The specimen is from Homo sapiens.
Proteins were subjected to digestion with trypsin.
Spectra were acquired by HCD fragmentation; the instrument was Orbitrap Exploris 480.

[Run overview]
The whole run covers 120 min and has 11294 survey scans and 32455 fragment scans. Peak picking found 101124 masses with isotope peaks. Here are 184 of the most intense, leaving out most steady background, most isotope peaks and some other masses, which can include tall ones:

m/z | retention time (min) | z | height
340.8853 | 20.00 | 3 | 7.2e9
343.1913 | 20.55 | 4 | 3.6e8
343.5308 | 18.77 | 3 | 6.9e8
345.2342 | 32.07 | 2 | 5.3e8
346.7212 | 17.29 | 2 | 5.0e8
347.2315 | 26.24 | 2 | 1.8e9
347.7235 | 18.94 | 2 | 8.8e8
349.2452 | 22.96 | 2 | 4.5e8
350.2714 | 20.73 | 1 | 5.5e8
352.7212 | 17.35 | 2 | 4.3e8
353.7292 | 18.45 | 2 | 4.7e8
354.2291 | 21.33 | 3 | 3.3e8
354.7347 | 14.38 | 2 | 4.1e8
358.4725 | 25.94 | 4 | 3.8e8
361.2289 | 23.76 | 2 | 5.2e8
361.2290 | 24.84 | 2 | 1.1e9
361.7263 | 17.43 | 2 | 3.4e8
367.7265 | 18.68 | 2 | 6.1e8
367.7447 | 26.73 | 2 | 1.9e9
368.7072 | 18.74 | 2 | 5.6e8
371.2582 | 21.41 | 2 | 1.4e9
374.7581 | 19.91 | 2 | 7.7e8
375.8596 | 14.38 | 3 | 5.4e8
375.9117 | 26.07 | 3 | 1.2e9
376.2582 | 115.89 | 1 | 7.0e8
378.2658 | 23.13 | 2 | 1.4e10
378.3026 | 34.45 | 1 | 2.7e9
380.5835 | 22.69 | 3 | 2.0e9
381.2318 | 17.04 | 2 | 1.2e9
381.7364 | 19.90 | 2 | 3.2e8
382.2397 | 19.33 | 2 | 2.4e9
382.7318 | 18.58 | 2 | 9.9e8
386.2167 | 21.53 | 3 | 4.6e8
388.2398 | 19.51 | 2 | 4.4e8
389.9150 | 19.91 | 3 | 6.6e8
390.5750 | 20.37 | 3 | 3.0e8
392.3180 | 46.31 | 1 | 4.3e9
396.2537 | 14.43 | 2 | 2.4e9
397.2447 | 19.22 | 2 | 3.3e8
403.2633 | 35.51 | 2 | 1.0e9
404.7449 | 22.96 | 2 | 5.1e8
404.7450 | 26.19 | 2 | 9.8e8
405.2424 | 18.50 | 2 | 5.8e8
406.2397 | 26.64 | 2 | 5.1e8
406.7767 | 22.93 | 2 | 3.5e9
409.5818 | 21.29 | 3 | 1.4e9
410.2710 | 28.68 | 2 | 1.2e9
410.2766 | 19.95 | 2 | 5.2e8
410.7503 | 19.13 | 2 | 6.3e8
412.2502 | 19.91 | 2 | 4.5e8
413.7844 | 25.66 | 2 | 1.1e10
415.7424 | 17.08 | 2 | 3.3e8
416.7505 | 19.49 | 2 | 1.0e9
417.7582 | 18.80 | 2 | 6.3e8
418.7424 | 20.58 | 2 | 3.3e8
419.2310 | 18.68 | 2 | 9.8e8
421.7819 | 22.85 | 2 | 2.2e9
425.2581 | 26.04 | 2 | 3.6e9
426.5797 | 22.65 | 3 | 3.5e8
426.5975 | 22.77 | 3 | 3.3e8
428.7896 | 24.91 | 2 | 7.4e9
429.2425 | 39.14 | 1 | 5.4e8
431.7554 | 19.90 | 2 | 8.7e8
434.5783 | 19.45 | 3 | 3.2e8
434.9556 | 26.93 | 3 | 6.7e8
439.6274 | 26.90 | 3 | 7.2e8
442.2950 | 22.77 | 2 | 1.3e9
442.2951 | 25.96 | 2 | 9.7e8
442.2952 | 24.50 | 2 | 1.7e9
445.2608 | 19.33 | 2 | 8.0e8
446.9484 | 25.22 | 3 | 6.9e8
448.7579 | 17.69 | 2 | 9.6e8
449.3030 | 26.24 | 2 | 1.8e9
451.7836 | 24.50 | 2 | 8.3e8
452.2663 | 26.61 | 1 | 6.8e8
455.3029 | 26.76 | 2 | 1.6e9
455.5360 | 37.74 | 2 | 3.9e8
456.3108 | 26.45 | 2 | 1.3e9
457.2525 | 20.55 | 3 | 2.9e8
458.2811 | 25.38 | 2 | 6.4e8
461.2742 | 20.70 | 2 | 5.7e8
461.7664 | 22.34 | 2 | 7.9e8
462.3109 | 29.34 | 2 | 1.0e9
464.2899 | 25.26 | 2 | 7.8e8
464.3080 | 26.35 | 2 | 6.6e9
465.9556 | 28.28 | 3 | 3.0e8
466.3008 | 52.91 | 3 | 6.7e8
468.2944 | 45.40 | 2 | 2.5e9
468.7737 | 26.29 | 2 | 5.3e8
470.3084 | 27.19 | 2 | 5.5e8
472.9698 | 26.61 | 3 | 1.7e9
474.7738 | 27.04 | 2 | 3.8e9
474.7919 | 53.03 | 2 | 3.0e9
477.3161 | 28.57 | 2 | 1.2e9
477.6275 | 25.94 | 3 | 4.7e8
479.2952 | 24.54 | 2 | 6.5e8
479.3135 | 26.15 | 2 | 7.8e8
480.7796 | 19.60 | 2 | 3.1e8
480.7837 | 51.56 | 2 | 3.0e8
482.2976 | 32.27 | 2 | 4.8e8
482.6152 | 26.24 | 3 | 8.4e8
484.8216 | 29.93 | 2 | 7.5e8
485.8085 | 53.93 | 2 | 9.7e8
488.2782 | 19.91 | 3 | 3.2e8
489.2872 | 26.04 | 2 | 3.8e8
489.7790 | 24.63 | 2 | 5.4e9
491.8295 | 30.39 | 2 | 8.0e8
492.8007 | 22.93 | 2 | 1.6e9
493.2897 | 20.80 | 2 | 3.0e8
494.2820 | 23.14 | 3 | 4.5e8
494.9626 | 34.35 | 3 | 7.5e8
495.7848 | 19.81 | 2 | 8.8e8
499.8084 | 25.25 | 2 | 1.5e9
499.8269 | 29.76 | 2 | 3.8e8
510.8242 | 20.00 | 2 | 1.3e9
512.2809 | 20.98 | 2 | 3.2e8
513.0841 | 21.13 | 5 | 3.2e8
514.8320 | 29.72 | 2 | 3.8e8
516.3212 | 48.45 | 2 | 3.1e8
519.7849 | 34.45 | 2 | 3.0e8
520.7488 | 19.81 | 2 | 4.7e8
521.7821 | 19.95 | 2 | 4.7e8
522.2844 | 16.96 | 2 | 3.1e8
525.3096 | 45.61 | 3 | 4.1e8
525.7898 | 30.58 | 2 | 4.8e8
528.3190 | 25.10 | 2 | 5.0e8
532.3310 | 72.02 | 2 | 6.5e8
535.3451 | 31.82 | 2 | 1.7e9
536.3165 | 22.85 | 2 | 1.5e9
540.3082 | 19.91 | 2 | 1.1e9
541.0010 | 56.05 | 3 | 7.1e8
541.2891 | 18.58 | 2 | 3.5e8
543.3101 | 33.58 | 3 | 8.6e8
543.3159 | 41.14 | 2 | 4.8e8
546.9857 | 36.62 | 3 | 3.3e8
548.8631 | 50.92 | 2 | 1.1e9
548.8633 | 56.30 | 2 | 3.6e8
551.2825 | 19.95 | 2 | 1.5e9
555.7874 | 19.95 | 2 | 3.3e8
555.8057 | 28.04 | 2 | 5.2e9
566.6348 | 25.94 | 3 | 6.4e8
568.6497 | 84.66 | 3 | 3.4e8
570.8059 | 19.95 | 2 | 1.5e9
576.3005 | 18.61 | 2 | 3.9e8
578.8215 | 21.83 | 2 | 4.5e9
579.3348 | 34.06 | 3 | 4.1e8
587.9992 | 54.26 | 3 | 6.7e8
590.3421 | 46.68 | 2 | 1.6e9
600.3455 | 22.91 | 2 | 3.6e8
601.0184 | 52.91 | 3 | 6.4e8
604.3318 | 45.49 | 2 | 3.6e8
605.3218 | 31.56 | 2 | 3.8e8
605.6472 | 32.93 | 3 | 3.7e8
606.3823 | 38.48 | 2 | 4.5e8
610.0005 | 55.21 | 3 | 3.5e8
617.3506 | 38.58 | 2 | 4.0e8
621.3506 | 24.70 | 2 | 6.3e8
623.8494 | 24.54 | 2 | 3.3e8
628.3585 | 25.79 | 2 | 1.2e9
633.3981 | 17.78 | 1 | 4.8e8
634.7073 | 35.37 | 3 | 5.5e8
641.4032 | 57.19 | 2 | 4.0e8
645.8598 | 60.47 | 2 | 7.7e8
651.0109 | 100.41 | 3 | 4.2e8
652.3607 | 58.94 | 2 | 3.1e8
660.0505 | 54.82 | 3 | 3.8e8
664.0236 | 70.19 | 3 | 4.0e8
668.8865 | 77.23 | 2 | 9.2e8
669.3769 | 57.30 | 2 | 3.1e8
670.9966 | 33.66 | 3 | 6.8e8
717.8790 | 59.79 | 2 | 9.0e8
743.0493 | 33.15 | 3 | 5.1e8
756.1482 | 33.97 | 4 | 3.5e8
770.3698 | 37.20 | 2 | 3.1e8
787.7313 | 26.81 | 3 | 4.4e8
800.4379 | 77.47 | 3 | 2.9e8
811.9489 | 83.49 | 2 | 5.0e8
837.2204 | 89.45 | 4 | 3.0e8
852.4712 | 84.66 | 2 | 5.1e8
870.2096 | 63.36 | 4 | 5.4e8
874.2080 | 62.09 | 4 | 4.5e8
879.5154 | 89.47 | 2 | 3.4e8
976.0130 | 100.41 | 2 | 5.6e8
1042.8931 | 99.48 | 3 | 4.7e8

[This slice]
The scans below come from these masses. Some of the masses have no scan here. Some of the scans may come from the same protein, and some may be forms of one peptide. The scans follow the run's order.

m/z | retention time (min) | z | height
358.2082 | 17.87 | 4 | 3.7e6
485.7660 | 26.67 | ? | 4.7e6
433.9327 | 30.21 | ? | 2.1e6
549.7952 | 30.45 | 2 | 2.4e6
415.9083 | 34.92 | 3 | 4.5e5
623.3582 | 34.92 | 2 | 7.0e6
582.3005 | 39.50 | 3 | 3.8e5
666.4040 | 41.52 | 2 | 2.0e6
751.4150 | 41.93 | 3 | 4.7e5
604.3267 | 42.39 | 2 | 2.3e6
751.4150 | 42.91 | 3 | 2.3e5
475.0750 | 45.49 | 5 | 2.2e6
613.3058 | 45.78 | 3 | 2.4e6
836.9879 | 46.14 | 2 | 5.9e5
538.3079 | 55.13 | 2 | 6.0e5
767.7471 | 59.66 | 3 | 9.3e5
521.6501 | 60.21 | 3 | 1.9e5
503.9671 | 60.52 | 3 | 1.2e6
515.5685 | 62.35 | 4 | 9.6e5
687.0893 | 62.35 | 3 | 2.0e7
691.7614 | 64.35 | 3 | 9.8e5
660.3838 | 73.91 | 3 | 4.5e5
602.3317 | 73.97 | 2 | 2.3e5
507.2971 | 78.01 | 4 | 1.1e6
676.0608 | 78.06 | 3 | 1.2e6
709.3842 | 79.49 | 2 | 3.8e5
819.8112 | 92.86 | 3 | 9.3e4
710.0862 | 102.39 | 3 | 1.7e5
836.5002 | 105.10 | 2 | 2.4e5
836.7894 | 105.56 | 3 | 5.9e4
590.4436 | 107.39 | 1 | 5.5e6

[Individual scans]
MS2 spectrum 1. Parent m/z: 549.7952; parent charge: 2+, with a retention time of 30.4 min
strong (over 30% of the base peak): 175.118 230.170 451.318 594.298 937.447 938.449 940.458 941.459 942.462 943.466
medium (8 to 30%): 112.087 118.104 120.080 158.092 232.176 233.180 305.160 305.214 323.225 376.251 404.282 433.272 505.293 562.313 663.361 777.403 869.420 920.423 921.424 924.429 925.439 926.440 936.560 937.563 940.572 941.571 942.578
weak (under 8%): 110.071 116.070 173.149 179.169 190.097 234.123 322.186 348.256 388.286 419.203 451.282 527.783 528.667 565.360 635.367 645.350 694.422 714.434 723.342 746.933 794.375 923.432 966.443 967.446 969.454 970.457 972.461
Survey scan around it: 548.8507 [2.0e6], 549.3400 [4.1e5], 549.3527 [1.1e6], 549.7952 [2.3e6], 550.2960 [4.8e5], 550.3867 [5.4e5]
Potential peptides:
1. [TMTpro]-AEGTNFR (99%)
Labelled peaks: 175.118: y1 | 322.186: y2 | 594.298: y5 | 723.342: y6 | 376.251: b1 | 505.293: b2 | 562.313: b3 | 663.361: b4 | 777.403: b5 | 158.092: y1-NH3 | 305.160: y2-NH3 | 419.203: y3-NH3 | 645.350: b4-H2O | 348.256: a1 | 635.367: a4 | 112.087: imm. R-NH3 | 120.080: imm. F | 305.214: intact tag

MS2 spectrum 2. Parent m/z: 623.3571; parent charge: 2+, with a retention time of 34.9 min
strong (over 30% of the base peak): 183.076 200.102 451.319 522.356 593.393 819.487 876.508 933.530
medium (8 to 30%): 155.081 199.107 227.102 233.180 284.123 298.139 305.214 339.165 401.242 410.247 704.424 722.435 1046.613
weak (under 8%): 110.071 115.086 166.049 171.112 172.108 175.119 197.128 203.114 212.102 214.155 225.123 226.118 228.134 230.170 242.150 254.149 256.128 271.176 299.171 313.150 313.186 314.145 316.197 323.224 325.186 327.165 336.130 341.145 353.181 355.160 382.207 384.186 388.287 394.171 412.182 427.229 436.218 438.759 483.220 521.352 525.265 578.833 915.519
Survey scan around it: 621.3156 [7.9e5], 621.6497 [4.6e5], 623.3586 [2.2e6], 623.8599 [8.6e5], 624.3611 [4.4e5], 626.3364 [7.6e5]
Potential peptides:
1. AQLGGPEAAK[TMTpro] (99%)
Labelled peaks: 451.319: y1 | 522.356: y2 | 593.393: y3 | 722.435: y4 | 819.487: y5 | 410.247: y5^2 | 876.508: y6 | 438.759: y6^2 | 933.530: y7 | 1046.613: y8 | 200.102: b2 | 313.186: b3 | 427.229: b5 | 704.424: y4-H2O | 401.242: y5-H2O^2 | 915.519: y7-H2O | 578.833: y9-H2O^2 | 183.076: b2-NH3 | 353.181: b4-NH3 | 172.108: a2 | 155.081: int(GP) | 171.112: int(LG) | 199.107: int(PE-CO) | 212.102: int(GGP) | 214.155: int(QL-CO) | 227.102: int(PE) | 228.134: int(LGG) | 242.150: int(QL) | 284.123: int(GPE) | 298.139: int(PEA) | 299.171: int(QLG) | 325.186: int(LGGP) | 341.145: int(GGPE) | 355.160: int(GPEA) | 305.214: intact tag

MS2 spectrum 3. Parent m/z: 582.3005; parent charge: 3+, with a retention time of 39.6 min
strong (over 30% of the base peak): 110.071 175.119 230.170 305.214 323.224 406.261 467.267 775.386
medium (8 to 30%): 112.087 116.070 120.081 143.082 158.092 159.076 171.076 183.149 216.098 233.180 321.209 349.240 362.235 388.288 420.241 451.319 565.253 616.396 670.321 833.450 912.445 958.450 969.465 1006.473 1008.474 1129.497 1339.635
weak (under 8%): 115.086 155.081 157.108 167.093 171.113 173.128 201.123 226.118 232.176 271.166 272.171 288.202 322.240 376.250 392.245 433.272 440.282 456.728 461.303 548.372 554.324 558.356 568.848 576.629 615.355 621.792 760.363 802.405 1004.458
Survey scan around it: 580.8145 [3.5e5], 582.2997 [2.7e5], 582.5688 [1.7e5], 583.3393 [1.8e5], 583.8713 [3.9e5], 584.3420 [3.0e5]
Potential peptides:
1. [TMTpro]-TPLC[Carbamidomethyl]GHC[Carbamidomethyl]NNVIR (99%)
Labelled peaks: 175.119: y1 | 288.202: y2 | 615.355: y5 | 775.386: y6 | 912.445: y7 | 456.728: y7^2 | 969.465: y8 | 1129.497: y9 | 565.253: y9^2 | 621.792: y10^2 | 1339.635: y11 | 670.321: y11^2 | 406.261: b1 | 616.396: b3 | 833.450: b5 | 157.108: y1-H2O | 158.092: y1-NH3 | 576.629: precursor-NH3^3 | 110.071: imm. H | 112.087: imm. R-NH3 | 305.214: intact tag

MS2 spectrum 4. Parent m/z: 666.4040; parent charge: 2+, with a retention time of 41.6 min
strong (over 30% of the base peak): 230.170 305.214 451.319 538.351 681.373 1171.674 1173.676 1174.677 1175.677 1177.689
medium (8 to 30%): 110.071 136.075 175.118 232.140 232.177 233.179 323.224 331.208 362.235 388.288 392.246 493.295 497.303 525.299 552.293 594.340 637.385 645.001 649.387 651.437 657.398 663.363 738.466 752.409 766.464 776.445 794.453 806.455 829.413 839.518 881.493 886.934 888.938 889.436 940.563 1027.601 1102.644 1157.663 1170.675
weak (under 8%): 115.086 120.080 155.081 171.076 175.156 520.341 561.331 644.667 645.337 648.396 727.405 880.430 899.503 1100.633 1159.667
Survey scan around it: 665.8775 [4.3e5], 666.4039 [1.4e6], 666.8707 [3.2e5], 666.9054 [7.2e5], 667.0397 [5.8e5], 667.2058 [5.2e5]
Potential peptides:
1. [TMTpro]-STTSISK[TMTpro] (99%)
Labelled peaks: 451.319: y1 | 538.351: y2 | 651.437: y3 | 738.466: y4 | 839.518: y5 | 940.563: y6 | 392.246: b1 | 493.295: b2 | 594.340: b3 | 681.373: b4 | 794.453: b5 | 881.493: b6 | 520.341: y2-H2O | 663.363: b4-H2O | 776.445: b5-H2O | 766.464: a5 | 657.398: precursor-H2O^2 | 305.214: intact tag

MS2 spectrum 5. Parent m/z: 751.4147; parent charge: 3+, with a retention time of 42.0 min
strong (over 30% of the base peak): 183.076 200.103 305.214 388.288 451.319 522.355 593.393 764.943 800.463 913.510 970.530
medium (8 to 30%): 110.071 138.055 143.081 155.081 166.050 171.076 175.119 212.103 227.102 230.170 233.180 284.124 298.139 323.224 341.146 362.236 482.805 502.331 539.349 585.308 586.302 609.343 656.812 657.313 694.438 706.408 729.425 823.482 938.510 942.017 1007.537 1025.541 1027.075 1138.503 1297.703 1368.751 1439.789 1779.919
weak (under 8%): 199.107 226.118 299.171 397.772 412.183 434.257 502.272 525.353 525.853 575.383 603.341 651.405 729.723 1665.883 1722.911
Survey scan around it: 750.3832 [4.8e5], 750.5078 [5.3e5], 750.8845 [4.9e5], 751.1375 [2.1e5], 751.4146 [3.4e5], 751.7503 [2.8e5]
Against scan 2, the neutral mass is about 1006.52 Da heavier. Recurring here: scan 2's b2, y1, y2 and y3. Shifted by that mass, divided by the ion's charge: scan 2's y5^2 to 913.510 (y12^2 here), y6^2 to 942.017 (y13^2 here).
Potential peptides:
1. AQLGGPEAAK[TMTpro]SDETAAK[TMTpro] (99%)
Labelled peaks: 451.319: y1 | 522.355: y2 | 593.393: y3 | 694.438: y4 | 823.482: y5 | 938.510: y6 | 1025.541: y7 | 729.425: y8^2 | 764.943: y9^2 | 800.463: y10^2 | 913.510: y12^2 | 942.017: y13^2 | 970.530: y14^2 | 1027.075: y15^2 | 200.103: b2 | 575.383: y3-H2O | 1007.537: y7-H2O | 183.076: b2-NH3 | 1297.703: b11-NH3 | 143.081: int(AA) | 155.081: int(GP) | 199.107: int(PE-CO) | 212.103: int(GGP) | 227.102: int(PE) | 284.124: int(GPE) | 298.139: int(PEA) | 299.171: int(QLG) | 341.146: int(GGPE) | 706.408: int(AK[TMTpro]SD) | 305.214: intact tag

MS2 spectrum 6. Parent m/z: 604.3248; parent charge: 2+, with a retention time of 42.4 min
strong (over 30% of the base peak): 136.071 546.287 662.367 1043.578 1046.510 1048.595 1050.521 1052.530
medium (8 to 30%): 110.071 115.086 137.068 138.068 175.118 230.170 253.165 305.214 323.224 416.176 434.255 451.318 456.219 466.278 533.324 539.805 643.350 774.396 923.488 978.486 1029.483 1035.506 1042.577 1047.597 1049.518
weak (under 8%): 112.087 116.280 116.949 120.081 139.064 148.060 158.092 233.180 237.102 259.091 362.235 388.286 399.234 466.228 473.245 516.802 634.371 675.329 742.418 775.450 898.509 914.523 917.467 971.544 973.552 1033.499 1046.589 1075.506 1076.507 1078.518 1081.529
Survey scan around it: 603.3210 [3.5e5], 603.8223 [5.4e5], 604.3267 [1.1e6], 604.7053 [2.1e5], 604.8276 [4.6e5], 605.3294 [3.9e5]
Potential peptides:
1. [TMTpro]-EVEIREE (99%)
Labelled peaks: 148.060: y1 | 546.287: y4 | 675.329: y5 | 774.396: y6 | 434.255: b1 | 533.324: b2 | 662.367: b3 | 775.450: b4 | 466.278: b5^2 | 259.091: y2-H2O | 416.176: y3-NH3 | 914.523: b5-NH3 | 1042.577: b6-H2O | 634.371: a3 | 399.234: int(EIR) | 112.087: imm. R-NH3 | 305.214: intact tag

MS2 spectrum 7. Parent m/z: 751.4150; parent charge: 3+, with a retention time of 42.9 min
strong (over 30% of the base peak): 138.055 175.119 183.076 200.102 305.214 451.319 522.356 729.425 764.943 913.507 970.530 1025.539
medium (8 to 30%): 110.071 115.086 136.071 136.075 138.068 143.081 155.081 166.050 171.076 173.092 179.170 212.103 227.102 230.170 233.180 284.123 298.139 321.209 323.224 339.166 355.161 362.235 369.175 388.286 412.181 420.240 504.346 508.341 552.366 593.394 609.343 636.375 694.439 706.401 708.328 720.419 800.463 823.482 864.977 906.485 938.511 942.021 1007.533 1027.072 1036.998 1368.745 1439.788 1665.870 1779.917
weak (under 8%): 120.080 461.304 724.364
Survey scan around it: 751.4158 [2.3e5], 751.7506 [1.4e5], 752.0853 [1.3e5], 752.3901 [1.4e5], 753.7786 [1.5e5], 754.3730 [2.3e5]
Same precursor as scan 5. Shared peaks include scan 5's y7, y8^2, y9^2, y10^2, y12^2, y13^2, y14^2 and y15^2.
Potential peptides:
1. AQLGGPEAAK[TMTpro]SDETAAK[TMTpro] (99%)
Labelled peaks: 451.319: y1 | 522.356: y2 | 593.394: y3 | 694.439: y4 | 823.482: y5 | 938.511: y6 | 1025.539: y7 | 729.425: y8^2 | 764.943: y9^2 | 800.463: y10^2 | 864.977: y11^2 | 913.507: y12^2 | 942.021: y13^2 | 970.530: y14^2 | 1027.072: y15^2 | 200.102: b2 | 724.364: b8 | 504.346: y2-H2O | 1007.533: y7-H2O | 720.419: y8-H2O^2 | 183.076: b2-NH3 | 115.086: int(AA-CO) | 143.081: int(AA) | 155.081: int(GP) | 173.092: int(TA) | 212.103: int(GGP) | 227.102: int(PE) | 284.123: int(GPE) | 298.139: int(PEA) | 355.161: int(GPEA) | 369.175: int(PEAA) | 706.401: int(AK[TMTpro]SD) | 305.214: intact tag

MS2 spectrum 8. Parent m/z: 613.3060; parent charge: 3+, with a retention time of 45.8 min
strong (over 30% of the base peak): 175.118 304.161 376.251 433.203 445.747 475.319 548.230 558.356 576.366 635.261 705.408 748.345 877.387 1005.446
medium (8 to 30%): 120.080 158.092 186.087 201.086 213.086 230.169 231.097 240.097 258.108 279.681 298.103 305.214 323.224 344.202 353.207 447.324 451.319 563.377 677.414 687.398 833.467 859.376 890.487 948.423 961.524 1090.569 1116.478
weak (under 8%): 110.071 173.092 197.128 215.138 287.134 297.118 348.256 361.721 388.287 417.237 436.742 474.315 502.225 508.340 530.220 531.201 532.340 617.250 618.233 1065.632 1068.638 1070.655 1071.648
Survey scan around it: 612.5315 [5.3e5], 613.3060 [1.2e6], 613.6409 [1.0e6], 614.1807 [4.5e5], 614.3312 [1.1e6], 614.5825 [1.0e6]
Potential peptides:
1. [TMTpro]-AVTEQGAELSN[Deamidated]EER (99%)
Labelled peaks: 175.118: y1 | 304.161: y2 | 433.203: y3 | 548.230: y4 | 635.261: y5 | 748.345: y6 | 877.387: y7 | 948.423: y8 | 1005.446: y9 | 376.251: b1 | 475.319: b2 | 576.366: b3 | 705.408: b4 | 833.467: b5 | 890.487: b6 | 961.524: b7 | 1090.569: b8 | 158.092: y1-NH3 | 287.134: y2-NH3 | 530.220: y4-H2O | 531.201: y4-NH3 | 617.250: y5-H2O | 618.233: y5-NH3 | 859.376: y7-H2O | 1116.478: y10-NH3 | 558.356: b3-H2O | 687.398: b4-H2O | 348.256: a1 | 447.324: a2 | 677.414: a4 | 173.092: int(AE-CO) | 186.087: int(QG) | 201.086: int(AE) | 213.086: int(TE-H2O) | 231.097: int(TE) | 240.097: int(EQ-H2O) | 258.108: int(EQ) | 305.214: intact tag

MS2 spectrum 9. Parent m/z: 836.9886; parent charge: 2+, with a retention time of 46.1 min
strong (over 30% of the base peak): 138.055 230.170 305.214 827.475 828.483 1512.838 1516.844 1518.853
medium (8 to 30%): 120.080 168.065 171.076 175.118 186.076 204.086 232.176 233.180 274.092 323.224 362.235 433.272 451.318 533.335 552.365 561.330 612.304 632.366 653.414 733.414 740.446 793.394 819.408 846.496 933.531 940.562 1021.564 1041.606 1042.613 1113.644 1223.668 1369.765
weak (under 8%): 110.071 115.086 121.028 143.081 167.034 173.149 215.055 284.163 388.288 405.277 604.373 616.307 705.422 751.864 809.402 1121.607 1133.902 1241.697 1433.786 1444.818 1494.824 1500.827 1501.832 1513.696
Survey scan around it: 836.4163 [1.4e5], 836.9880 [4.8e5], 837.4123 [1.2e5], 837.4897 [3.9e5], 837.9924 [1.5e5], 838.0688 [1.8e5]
Potential peptides:
1. [TMTpro]-GAQATLSSTTK[TMTpro] (99%)
Labelled peaks: 451.318: y1 | 552.365: y2 | 653.414: y3 | 740.446: y4 | 827.475: y5 | 940.562: y6 | 1041.606: y7 | 362.235: b1 | 433.272: b2 | 561.330: b3 | 632.366: b4 | 733.414: b5 | 846.496: b6 | 933.531: b7 | 1121.607: b9 | 1223.668: y9-NH3 | 405.277: a2 | 533.335: a3 | 604.373: a4 | 705.422: a5 | 305.214: intact tag

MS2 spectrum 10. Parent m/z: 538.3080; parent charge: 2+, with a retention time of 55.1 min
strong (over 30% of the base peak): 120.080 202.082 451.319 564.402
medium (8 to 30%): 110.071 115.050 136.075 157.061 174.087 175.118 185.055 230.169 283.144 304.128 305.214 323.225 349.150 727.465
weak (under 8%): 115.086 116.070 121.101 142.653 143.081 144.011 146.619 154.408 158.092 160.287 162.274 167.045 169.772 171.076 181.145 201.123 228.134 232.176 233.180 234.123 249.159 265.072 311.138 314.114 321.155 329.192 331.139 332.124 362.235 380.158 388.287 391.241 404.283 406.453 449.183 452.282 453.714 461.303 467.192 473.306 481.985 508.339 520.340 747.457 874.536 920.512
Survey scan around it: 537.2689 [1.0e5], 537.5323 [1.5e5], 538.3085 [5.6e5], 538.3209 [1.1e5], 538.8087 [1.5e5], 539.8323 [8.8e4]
Potential peptides: no confident match

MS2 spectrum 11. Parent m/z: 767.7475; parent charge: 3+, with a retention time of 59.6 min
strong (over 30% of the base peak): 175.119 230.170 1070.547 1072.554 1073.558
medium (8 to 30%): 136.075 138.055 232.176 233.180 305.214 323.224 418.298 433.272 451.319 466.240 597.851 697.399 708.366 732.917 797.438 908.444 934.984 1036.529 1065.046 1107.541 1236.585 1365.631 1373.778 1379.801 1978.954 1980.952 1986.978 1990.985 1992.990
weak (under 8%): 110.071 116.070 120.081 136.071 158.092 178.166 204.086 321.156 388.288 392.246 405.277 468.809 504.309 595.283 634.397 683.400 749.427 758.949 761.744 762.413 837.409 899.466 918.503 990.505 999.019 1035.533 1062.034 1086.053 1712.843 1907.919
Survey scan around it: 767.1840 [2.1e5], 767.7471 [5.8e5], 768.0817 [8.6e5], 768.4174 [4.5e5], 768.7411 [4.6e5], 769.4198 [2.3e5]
Potential peptides:
1. [TMTpro]-QAK[TMTpro]EEAQAEIEQYR (99%)
Labelled peaks: 175.119: y1 | 466.240: y3 | 595.283: y4 | 708.366: y5 | 837.409: y6 | 908.444: y7 | 1107.541: y9 | 1236.585: y10 | 1365.631: y11 | 899.466: y12^2 | 934.984: y13^2 | 433.272: b1 | 504.309: b2 | 468.809: b3^2 | 597.851: b5^2 | 697.399: b7^2 | 732.917: b8^2 | 797.438: b9^2 | 918.503: b11^2 | 158.092: y1-NH3 | 321.156: y2-NH3 | 405.277: a1 | 761.744: precursor-H2O^3 | 136.075: imm. Y | 305.214: intact tag

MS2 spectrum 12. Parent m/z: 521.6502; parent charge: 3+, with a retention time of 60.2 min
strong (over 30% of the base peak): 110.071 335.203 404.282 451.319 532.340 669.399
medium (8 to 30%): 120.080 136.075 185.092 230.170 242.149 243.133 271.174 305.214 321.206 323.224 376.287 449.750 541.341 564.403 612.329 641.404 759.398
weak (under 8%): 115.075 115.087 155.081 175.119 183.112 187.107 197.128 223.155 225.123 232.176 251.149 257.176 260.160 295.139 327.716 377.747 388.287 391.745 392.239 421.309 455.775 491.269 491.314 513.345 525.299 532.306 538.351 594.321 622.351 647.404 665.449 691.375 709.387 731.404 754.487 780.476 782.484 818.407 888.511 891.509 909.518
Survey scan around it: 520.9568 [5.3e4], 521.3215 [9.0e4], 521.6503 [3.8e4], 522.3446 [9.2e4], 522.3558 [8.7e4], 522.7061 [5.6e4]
Potential peptides:
1. [TMTpro]-VHLEDTLK[TMTpro] (99%)
Labelled peaks: 451.319: y1 | 564.403: y2 | 665.449: y3 | 780.476: y4 | 909.518: y5 | 404.282: b1 | 541.341: b2 | 271.174: b2^2 | 327.716: b3^2 | 392.239: b4^2 | 449.750: b5^2 | 891.509: y5-H2O | 491.269: b6-H2O^2 | 376.287: a1 | 513.345: a2 | 110.071: imm. H | 305.214: intact tag

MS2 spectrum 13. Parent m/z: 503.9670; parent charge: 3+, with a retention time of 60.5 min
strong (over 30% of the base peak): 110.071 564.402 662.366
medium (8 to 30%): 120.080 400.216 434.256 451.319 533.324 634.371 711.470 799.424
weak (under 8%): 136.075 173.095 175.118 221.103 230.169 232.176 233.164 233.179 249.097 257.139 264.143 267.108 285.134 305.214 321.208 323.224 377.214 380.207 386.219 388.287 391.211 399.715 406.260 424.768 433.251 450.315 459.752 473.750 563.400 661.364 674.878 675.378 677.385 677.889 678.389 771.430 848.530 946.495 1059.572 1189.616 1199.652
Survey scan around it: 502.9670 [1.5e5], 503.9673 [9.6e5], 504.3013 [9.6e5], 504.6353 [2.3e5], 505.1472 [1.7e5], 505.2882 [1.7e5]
Potential peptides:
1. [TMTpro]-EVEHFLK[TMTpro] (99%)
Labelled peaks: 451.319: y1 | 564.402: y2 | 711.470: y3 | 848.530: y4 | 424.768: y4^2 | 434.256: b1 | 533.324: b2 | 662.366: b3 | 799.424: b4 | 400.216: b4^2 | 946.495: b5 | 473.750: b5^2 | 1059.572: b6 | 391.211: b4-H2O^2 | 406.260: a1 | 634.371: a3 | 771.430: a4 | 249.097: int(EH-H2O) | 257.139: int(HF-CO) | 267.108: int(EH) | 285.134: int(HF) | 110.071: imm. H | 120.080: imm. F | 305.214: intact tag

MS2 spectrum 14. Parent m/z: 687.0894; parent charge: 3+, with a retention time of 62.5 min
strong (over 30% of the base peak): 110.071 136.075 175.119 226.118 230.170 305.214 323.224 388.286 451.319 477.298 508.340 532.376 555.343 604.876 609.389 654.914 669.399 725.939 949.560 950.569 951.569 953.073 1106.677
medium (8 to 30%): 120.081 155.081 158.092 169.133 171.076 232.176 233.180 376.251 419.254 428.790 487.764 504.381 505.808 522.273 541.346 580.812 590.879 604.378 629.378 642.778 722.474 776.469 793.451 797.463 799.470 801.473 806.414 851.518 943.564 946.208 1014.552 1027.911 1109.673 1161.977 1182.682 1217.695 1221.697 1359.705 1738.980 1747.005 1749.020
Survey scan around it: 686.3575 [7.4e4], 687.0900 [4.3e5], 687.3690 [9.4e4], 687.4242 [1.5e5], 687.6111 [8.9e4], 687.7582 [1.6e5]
Potential peptides:
1. [TMTpro]-TK[TMTpro]DGVVEITGK[TMTpro] (99%)
Labelled peaks: 451.319: y1 | 508.340: y2 | 609.389: y3 | 722.474: y4 | 851.518: y5 | 1106.677: y8 | 1221.697: y9 | 477.298: b3^2 | 505.808: b4^2 | 1109.673: b5 | 555.343: b5^2 | 604.876: b6^2 | 669.399: b7^2 | 725.939: b8^2 | 776.469: b9^2 | 305.214: intact tag

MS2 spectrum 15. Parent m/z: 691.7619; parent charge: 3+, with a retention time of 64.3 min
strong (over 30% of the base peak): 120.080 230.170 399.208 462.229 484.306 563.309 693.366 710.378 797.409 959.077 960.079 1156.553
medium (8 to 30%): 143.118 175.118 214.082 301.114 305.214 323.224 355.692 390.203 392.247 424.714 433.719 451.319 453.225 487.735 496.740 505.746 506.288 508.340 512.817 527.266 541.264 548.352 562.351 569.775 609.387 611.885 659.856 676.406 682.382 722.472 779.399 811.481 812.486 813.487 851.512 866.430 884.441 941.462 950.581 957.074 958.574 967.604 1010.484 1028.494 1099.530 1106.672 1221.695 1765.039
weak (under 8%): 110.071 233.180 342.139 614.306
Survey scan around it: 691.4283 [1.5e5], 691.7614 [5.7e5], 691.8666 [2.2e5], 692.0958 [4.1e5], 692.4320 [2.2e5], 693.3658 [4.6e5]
Potential peptides: none found

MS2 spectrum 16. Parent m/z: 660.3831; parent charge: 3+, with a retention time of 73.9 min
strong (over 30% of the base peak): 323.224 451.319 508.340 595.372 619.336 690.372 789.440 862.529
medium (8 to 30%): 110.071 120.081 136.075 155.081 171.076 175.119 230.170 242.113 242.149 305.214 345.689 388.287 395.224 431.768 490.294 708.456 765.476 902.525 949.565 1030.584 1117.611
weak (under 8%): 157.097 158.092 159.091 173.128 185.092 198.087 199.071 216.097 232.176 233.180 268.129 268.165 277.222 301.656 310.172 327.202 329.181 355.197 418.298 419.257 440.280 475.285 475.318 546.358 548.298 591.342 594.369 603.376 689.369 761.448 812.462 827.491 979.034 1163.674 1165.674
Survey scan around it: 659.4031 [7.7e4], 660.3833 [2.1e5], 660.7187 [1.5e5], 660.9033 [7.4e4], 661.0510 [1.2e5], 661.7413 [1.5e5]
Potential peptides:
1. [TMTpro]-NAEAVLQSPGLSGK[TMTpro] (99%)
Labelled peaks: 451.319: y1 | 508.340: y2 | 595.372: y3 | 708.456: y4 | 765.476: y5 | 862.529: y6 | 431.768: y6^2 | 949.565: y7 | 475.285: y7^2 | 419.257: b1 | 490.294: b2 | 619.336: b3 | 690.372: b4 | 789.440: b5 | 902.525: b6 | 1030.584: b7 | 1117.611: b8 | 591.342: a3 | 761.448: a5 | 155.081: int(PG) | 157.097: int(SP-CO) | 185.092: int(SP) | 198.087: int(QS-H2O) | 216.097: int(QS) | 242.113: int(SPG) | 242.149: int(LQ) | 268.165: int(PGL) | 329.181: int(LQS) | 355.197: int(SPGL) | 305.214: intact tag

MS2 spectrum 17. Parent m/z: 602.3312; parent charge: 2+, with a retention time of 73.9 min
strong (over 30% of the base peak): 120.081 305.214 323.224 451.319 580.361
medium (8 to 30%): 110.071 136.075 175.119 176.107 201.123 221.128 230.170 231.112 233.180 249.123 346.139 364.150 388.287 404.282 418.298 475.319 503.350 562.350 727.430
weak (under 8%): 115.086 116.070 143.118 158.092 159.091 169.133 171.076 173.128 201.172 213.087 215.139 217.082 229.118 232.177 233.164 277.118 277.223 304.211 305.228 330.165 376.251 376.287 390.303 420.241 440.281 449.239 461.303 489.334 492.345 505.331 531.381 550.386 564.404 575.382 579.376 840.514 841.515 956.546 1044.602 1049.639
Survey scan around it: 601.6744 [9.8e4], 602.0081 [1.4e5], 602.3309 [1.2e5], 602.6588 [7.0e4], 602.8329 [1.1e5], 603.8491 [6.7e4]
Potential peptides:
1. FTDLFEK[TMTpro] (98%)
Labelled peaks: 451.319: y1 | 580.361: y2 | 727.430: y3 | 840.514: y4 | 249.123: b2 | 364.150: b3 | 562.350: y2-H2O | 231.112: b2-H2O | 346.139: b3-H2O | 221.128: a2 | 201.123: int(DL-CO) | 217.082: int(TD) | 229.118: int(DL) | 277.118: int(FE) | 330.165: int(TDL) | 120.081: imm. F | 305.214: intact tag

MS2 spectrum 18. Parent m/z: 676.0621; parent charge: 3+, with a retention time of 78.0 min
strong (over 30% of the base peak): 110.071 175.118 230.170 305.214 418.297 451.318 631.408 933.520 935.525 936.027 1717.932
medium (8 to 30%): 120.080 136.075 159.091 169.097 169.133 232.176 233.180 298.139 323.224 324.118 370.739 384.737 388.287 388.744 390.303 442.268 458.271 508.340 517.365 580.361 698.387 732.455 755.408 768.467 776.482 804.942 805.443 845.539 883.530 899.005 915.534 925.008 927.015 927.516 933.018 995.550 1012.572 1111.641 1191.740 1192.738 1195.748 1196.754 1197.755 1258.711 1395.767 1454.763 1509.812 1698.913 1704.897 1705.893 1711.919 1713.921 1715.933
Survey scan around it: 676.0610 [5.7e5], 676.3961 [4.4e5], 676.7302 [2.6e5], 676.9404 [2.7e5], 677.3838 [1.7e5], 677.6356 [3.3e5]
Potential peptides:
1. [TMTpro]-LVNHFVEEFK[TMTpro]R (99%)
Labelled peaks: 175.118: y1 | 883.530: y4 | 442.268: y4^2 | 1012.572: y5 | 1111.641: y6 | 1258.711: y7 | 1395.767: y8 | 698.387: y8^2 | 1509.812: y9 | 755.408: y9^2 | 804.942: y10^2 | 418.297: b1 | 517.365: b2 | 631.408: b3 | 768.467: b4 | 384.737: b4^2 | 915.534: b5 | 458.271: b5^2 | 995.550: y5-NH3 | 390.303: a1 | 110.071: imm. H | 120.080: imm. F | 305.214: intact tag | 805.443: y10^2 isotope

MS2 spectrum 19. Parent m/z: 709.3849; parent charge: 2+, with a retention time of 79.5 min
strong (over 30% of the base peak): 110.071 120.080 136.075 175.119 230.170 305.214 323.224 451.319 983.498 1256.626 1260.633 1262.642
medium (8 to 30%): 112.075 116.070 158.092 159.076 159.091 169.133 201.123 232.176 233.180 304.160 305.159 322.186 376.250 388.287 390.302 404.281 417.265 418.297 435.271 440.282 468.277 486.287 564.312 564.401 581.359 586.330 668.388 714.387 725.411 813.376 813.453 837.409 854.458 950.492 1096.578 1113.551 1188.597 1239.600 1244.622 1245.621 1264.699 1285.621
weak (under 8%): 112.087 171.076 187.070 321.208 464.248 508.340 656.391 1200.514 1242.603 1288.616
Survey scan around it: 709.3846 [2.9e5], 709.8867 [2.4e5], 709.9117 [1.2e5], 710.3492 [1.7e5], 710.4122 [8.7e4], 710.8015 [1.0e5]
Potential peptides:
1. [TMTpro]-YLSGEEIFR (99%)
Labelled peaks: 175.119: y1 | 322.186: y2 | 435.271: y3 | 564.312: y4 | 837.409: y7 | 950.492: y8 | 468.277: b1 | 581.359: b2 | 668.388: b3 | 725.411: b4 | 854.458: b5 | 983.498: b6 | 1096.578: b7 | 158.092: y1-NH3 | 305.159: y2-NH3 | 440.282: a1 | 112.087: imm. R-NH3 | 120.080: imm. F | 136.075: imm. Y | 305.214: intact tag

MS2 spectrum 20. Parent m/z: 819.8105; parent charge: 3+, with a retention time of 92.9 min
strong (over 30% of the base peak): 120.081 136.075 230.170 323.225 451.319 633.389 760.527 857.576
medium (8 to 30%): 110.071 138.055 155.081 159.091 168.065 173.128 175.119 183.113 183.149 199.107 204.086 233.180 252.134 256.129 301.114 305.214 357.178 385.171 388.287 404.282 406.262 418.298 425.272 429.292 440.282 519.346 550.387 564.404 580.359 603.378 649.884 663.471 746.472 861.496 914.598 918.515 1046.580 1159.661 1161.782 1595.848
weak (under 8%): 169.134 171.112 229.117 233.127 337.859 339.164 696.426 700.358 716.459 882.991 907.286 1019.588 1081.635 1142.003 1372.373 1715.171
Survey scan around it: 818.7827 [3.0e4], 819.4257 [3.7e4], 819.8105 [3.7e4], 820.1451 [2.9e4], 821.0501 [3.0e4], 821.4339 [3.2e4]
Potential peptides:
1. [TMTpro]-TLNIN[Deamidated]GQIPTGEGPPLVK[TMTpro] (99%)
Labelled peaks: 451.319: y1 | 550.387: y2 | 663.471: y3 | 760.527: y4 | 857.576: y5 | 429.292: y5^2 | 914.598: y6 | 649.884: y10^2 | 406.262: b1 | 519.346: b2 | 633.389: b3 | 746.472: b4 | 861.496: b5 | 918.515: b6 | 1046.580: b7 | 1159.661: b8 | 252.134: int(GPP) | 256.129: int(PTG) | 301.114: int(N[Deamidated]GQ) | 385.171: int(PTGE) | 305.214: intact tag

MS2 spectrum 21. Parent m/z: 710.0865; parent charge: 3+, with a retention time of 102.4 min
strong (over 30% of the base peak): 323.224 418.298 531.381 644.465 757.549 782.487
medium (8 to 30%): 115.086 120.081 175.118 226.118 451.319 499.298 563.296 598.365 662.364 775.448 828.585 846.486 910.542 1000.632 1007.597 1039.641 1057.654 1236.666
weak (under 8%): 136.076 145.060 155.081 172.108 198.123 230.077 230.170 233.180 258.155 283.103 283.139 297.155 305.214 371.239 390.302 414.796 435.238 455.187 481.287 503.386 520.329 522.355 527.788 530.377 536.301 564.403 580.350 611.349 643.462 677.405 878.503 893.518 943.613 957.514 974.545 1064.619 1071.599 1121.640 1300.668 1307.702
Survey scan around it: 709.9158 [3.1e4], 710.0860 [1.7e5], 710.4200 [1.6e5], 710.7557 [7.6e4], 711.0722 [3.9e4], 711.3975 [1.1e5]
Potential peptides:
1. [TMTpro]-LIILAN[Deamidated]GGPQALVQIM[Oxidation]R (99%)
Labelled peaks: 175.118: y1 | 435.238: y3 | 563.296: y4 | 662.364: y5 | 775.448: y6 | 846.486: y7 | 974.545: y8 | 1071.599: y9 | 536.301: y9^2 | 1300.668: y12 | 418.298: b1 | 531.381: b2 | 644.465: b3 | 757.549: b4 | 828.585: b5 | 943.613: b6 | 1000.632: b7 | 1057.654: b8 | 258.155: y2-CH4SO | 371.239: y3-CH4SO | 499.298: y4-CH4SO | 598.365: y5-CH4SO | 782.487: y7-CH4SO | 910.542: y8-CH4SO | 957.514: y8-NH3 | 1007.597: y9-CH4SO | 527.788: y9-NH3^2 | 1121.640: y11-CH4SO | 1236.666: y12-CH4SO | 1307.702: y13-CH4SO | 1039.641: b8-H2O | 390.302: a1 | 503.386: a2 | 1064.619: precursor^2 | 155.081: int(GP) | 198.123: int(PQ-CO) | 226.118: int(PQ) | 230.077: int(N[Deamidated]GG) | 283.139: int(GPQ) | 297.155: int(PQA) | 305.214: intact tag

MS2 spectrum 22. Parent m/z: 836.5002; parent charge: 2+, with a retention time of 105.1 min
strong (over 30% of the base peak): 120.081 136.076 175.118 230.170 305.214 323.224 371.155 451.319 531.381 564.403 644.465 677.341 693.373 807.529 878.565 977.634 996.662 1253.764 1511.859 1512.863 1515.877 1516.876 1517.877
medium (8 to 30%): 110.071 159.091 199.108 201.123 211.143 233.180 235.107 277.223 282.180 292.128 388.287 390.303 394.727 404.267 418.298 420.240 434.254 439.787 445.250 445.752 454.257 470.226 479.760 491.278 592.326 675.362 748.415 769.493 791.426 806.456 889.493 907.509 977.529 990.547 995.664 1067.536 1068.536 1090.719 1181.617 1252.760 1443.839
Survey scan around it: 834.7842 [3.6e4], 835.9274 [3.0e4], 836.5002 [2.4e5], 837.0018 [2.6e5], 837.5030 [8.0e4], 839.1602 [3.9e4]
Potential peptides:
1. [TMTpro]-DAADLLSPLALLR (90%)
Labelled peaks: 175.118: y1 | 769.493: y7 | 995.664: y9 | 1252.760: y12 | 420.240: b1 | 491.278: b2 | 677.341: b4 | 990.547: b7 | 305.214: intact tag

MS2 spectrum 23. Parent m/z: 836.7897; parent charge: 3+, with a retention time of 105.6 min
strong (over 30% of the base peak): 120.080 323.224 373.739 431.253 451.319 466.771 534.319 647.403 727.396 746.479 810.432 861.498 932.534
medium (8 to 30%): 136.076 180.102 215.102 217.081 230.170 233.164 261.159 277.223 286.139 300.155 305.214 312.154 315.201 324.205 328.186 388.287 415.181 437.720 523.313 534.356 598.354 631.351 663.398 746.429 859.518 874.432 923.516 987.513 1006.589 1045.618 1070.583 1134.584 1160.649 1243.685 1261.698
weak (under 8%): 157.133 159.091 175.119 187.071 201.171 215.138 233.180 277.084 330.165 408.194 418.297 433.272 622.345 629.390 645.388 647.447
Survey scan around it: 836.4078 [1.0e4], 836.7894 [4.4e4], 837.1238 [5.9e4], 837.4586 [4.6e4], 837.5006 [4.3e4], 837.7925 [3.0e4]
Potential peptides:
1. [TMTpro]-GATIVDALDTLFIM[Oxidation]EM[Oxidation]K[TMTpro] (99%)
Labelled peaks: 451.319: y1 | 598.354: y2 | 727.396: y3 | 874.432: y4 | 437.720: y4^2 | 987.513: y5 | 1134.584: y6 | 433.272: b2 | 534.319: b3 | 647.403: b4 | 861.498: b6 | 932.534: b7 | 1045.618: b8 | 1160.649: b9 | 1261.698: b10 | 534.356: y2-CH4SO | 663.398: y3-CH4SO | 810.432: y4-CH4SO | 923.516: y5-CH4SO | 1070.583: y6-CH4SO | 629.390: b4-H2O | 1243.685: b10-H2O | 187.071: int(DA) | 215.102: int(VD) | 215.138: int(TI) | 217.081: int(DT) | 233.164: int(LF-CO) | 261.159: int(LF) | 277.084: int(M[Oxidation]E) | 286.139: int(VDA) | 300.155: int(DAL) | 312.154: int(LDT-H2O) | 328.186: int(IVD) | 330.165: int(LDT) | 408.194: int(FIM[Oxidation]) | 415.181: int(DALD) | 120.080: imm. F | 305.214: intact tag

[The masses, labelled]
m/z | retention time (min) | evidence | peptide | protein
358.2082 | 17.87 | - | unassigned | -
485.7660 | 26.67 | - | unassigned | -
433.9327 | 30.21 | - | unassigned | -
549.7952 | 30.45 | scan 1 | [TMTpro]-AEGTNFR | PDCD6IP
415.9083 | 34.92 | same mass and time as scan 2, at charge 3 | AQLGGPEAAK[TMTpro] | HSPB1
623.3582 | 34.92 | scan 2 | AQLGGPEAAK[TMTpro] | HSPB1
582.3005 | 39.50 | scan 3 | [TMTpro]-TPLC[Carbamidomethyl]GHC[Carbamidomethyl]NNVIR | LDB3
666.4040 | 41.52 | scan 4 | [TMTpro]-STTSISK[TMTpro] | LDB3
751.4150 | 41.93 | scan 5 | AQLGGPEAAK[TMTpro]SDETAAK[TMTpro] | HSPB1
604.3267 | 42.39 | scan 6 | [TMTpro]-EVEIREE | MAN1A1
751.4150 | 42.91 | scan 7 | AQLGGPEAAK[TMTpro]SDETAAK[TMTpro] | HSPB1
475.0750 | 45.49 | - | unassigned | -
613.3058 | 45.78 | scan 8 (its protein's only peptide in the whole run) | [TMTpro]-AVTEQGAELSN[Deamidated]EER | YWHAQ (rests on one peptide)
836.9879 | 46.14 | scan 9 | [TMTpro]-GAQATLSSTTK[TMTpro] | FLII
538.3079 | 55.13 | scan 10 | unassigned | -
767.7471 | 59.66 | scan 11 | [TMTpro]-QAK[TMTpro]EEAQAEIEQYR | ATP6V1G1
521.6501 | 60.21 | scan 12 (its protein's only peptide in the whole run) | [TMTpro]-VHLEDTLK[TMTpro] | LAMA4 (rests on one peptide)
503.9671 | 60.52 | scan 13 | [TMTpro]-EVEHFLK[TMTpro] | SLC16A3 (or a close relative)
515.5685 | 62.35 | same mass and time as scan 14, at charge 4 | [TMTpro]-TK[TMTpro]DGVVEITGK[TMTpro] | HSPB1
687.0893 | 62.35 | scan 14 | [TMTpro]-TK[TMTpro]DGVVEITGK[TMTpro] | HSPB1
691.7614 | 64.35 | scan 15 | unassigned | -
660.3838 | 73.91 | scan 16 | [TMTpro]-NAEAVLQSPGLSGK[TMTpro] | FLII
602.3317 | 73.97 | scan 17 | FTDLFEK[TMTpro] | PDCD6IP (or a close relative)
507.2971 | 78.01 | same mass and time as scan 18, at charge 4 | [TMTpro]-LVNHFVEEFK[TMTpro]R | HSPA1A
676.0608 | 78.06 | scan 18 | [TMTpro]-LVNHFVEEFK[TMTpro]R | HSPA1A
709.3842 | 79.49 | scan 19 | [TMTpro]-YLSGEEIFR | MAN1A1
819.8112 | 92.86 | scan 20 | [TMTpro]-TLNIN[Deamidated]GQIPTGEGPPLVK[TMTpro] | EPB41
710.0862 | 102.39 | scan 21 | [TMTpro]-LIILAN[Deamidated]GGPQALVQIM[Oxidation]R | JUP
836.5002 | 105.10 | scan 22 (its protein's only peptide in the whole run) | [TMTpro]-DAADLLSPLALLR | MFSD10 (rests on one peptide)
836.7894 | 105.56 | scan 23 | [TMTpro]-GATIVDALDTLFIM[Oxidation]EM[Oxidation]K[TMTpro] | MAN1A1
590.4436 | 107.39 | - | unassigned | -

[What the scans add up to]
- Scans 1 and 17: 2 peptides of Programmed cell death 6-interacting protein (PDCD6IP, Q8WUM4). These scans cover residues 351-357 and 490-496 of its 868 residues. 1 of the peptides could also come from a close relative.
- Scans 2, 5, 7 and 14: 3 peptides of Heat shock protein beta-1 (HSPB1, P04792). These scans cover residues 113-123 and 189-205 of its 205 residues.
- Scans 3 and 4: 2 peptides of LIM domain-binding protein 3 (LDB3, O75112). These scans cover residues 505-511 and 548-559 of its 727 residues.
- Scans 6, 19 and 23: 3 peptides of Mannosyl-oligosaccharide 1,2-alpha-mannosidase IA (MAN1A1, P33908). These scans cover residues 238-254, 294-302 and 647-653 of its 653 residues.
- Scans 9 and 16: 2 peptides of Protein flightless-1 homolog (FLII, Q13045). These scans cover residues 661-671 and 849-862 of its 1269 residues.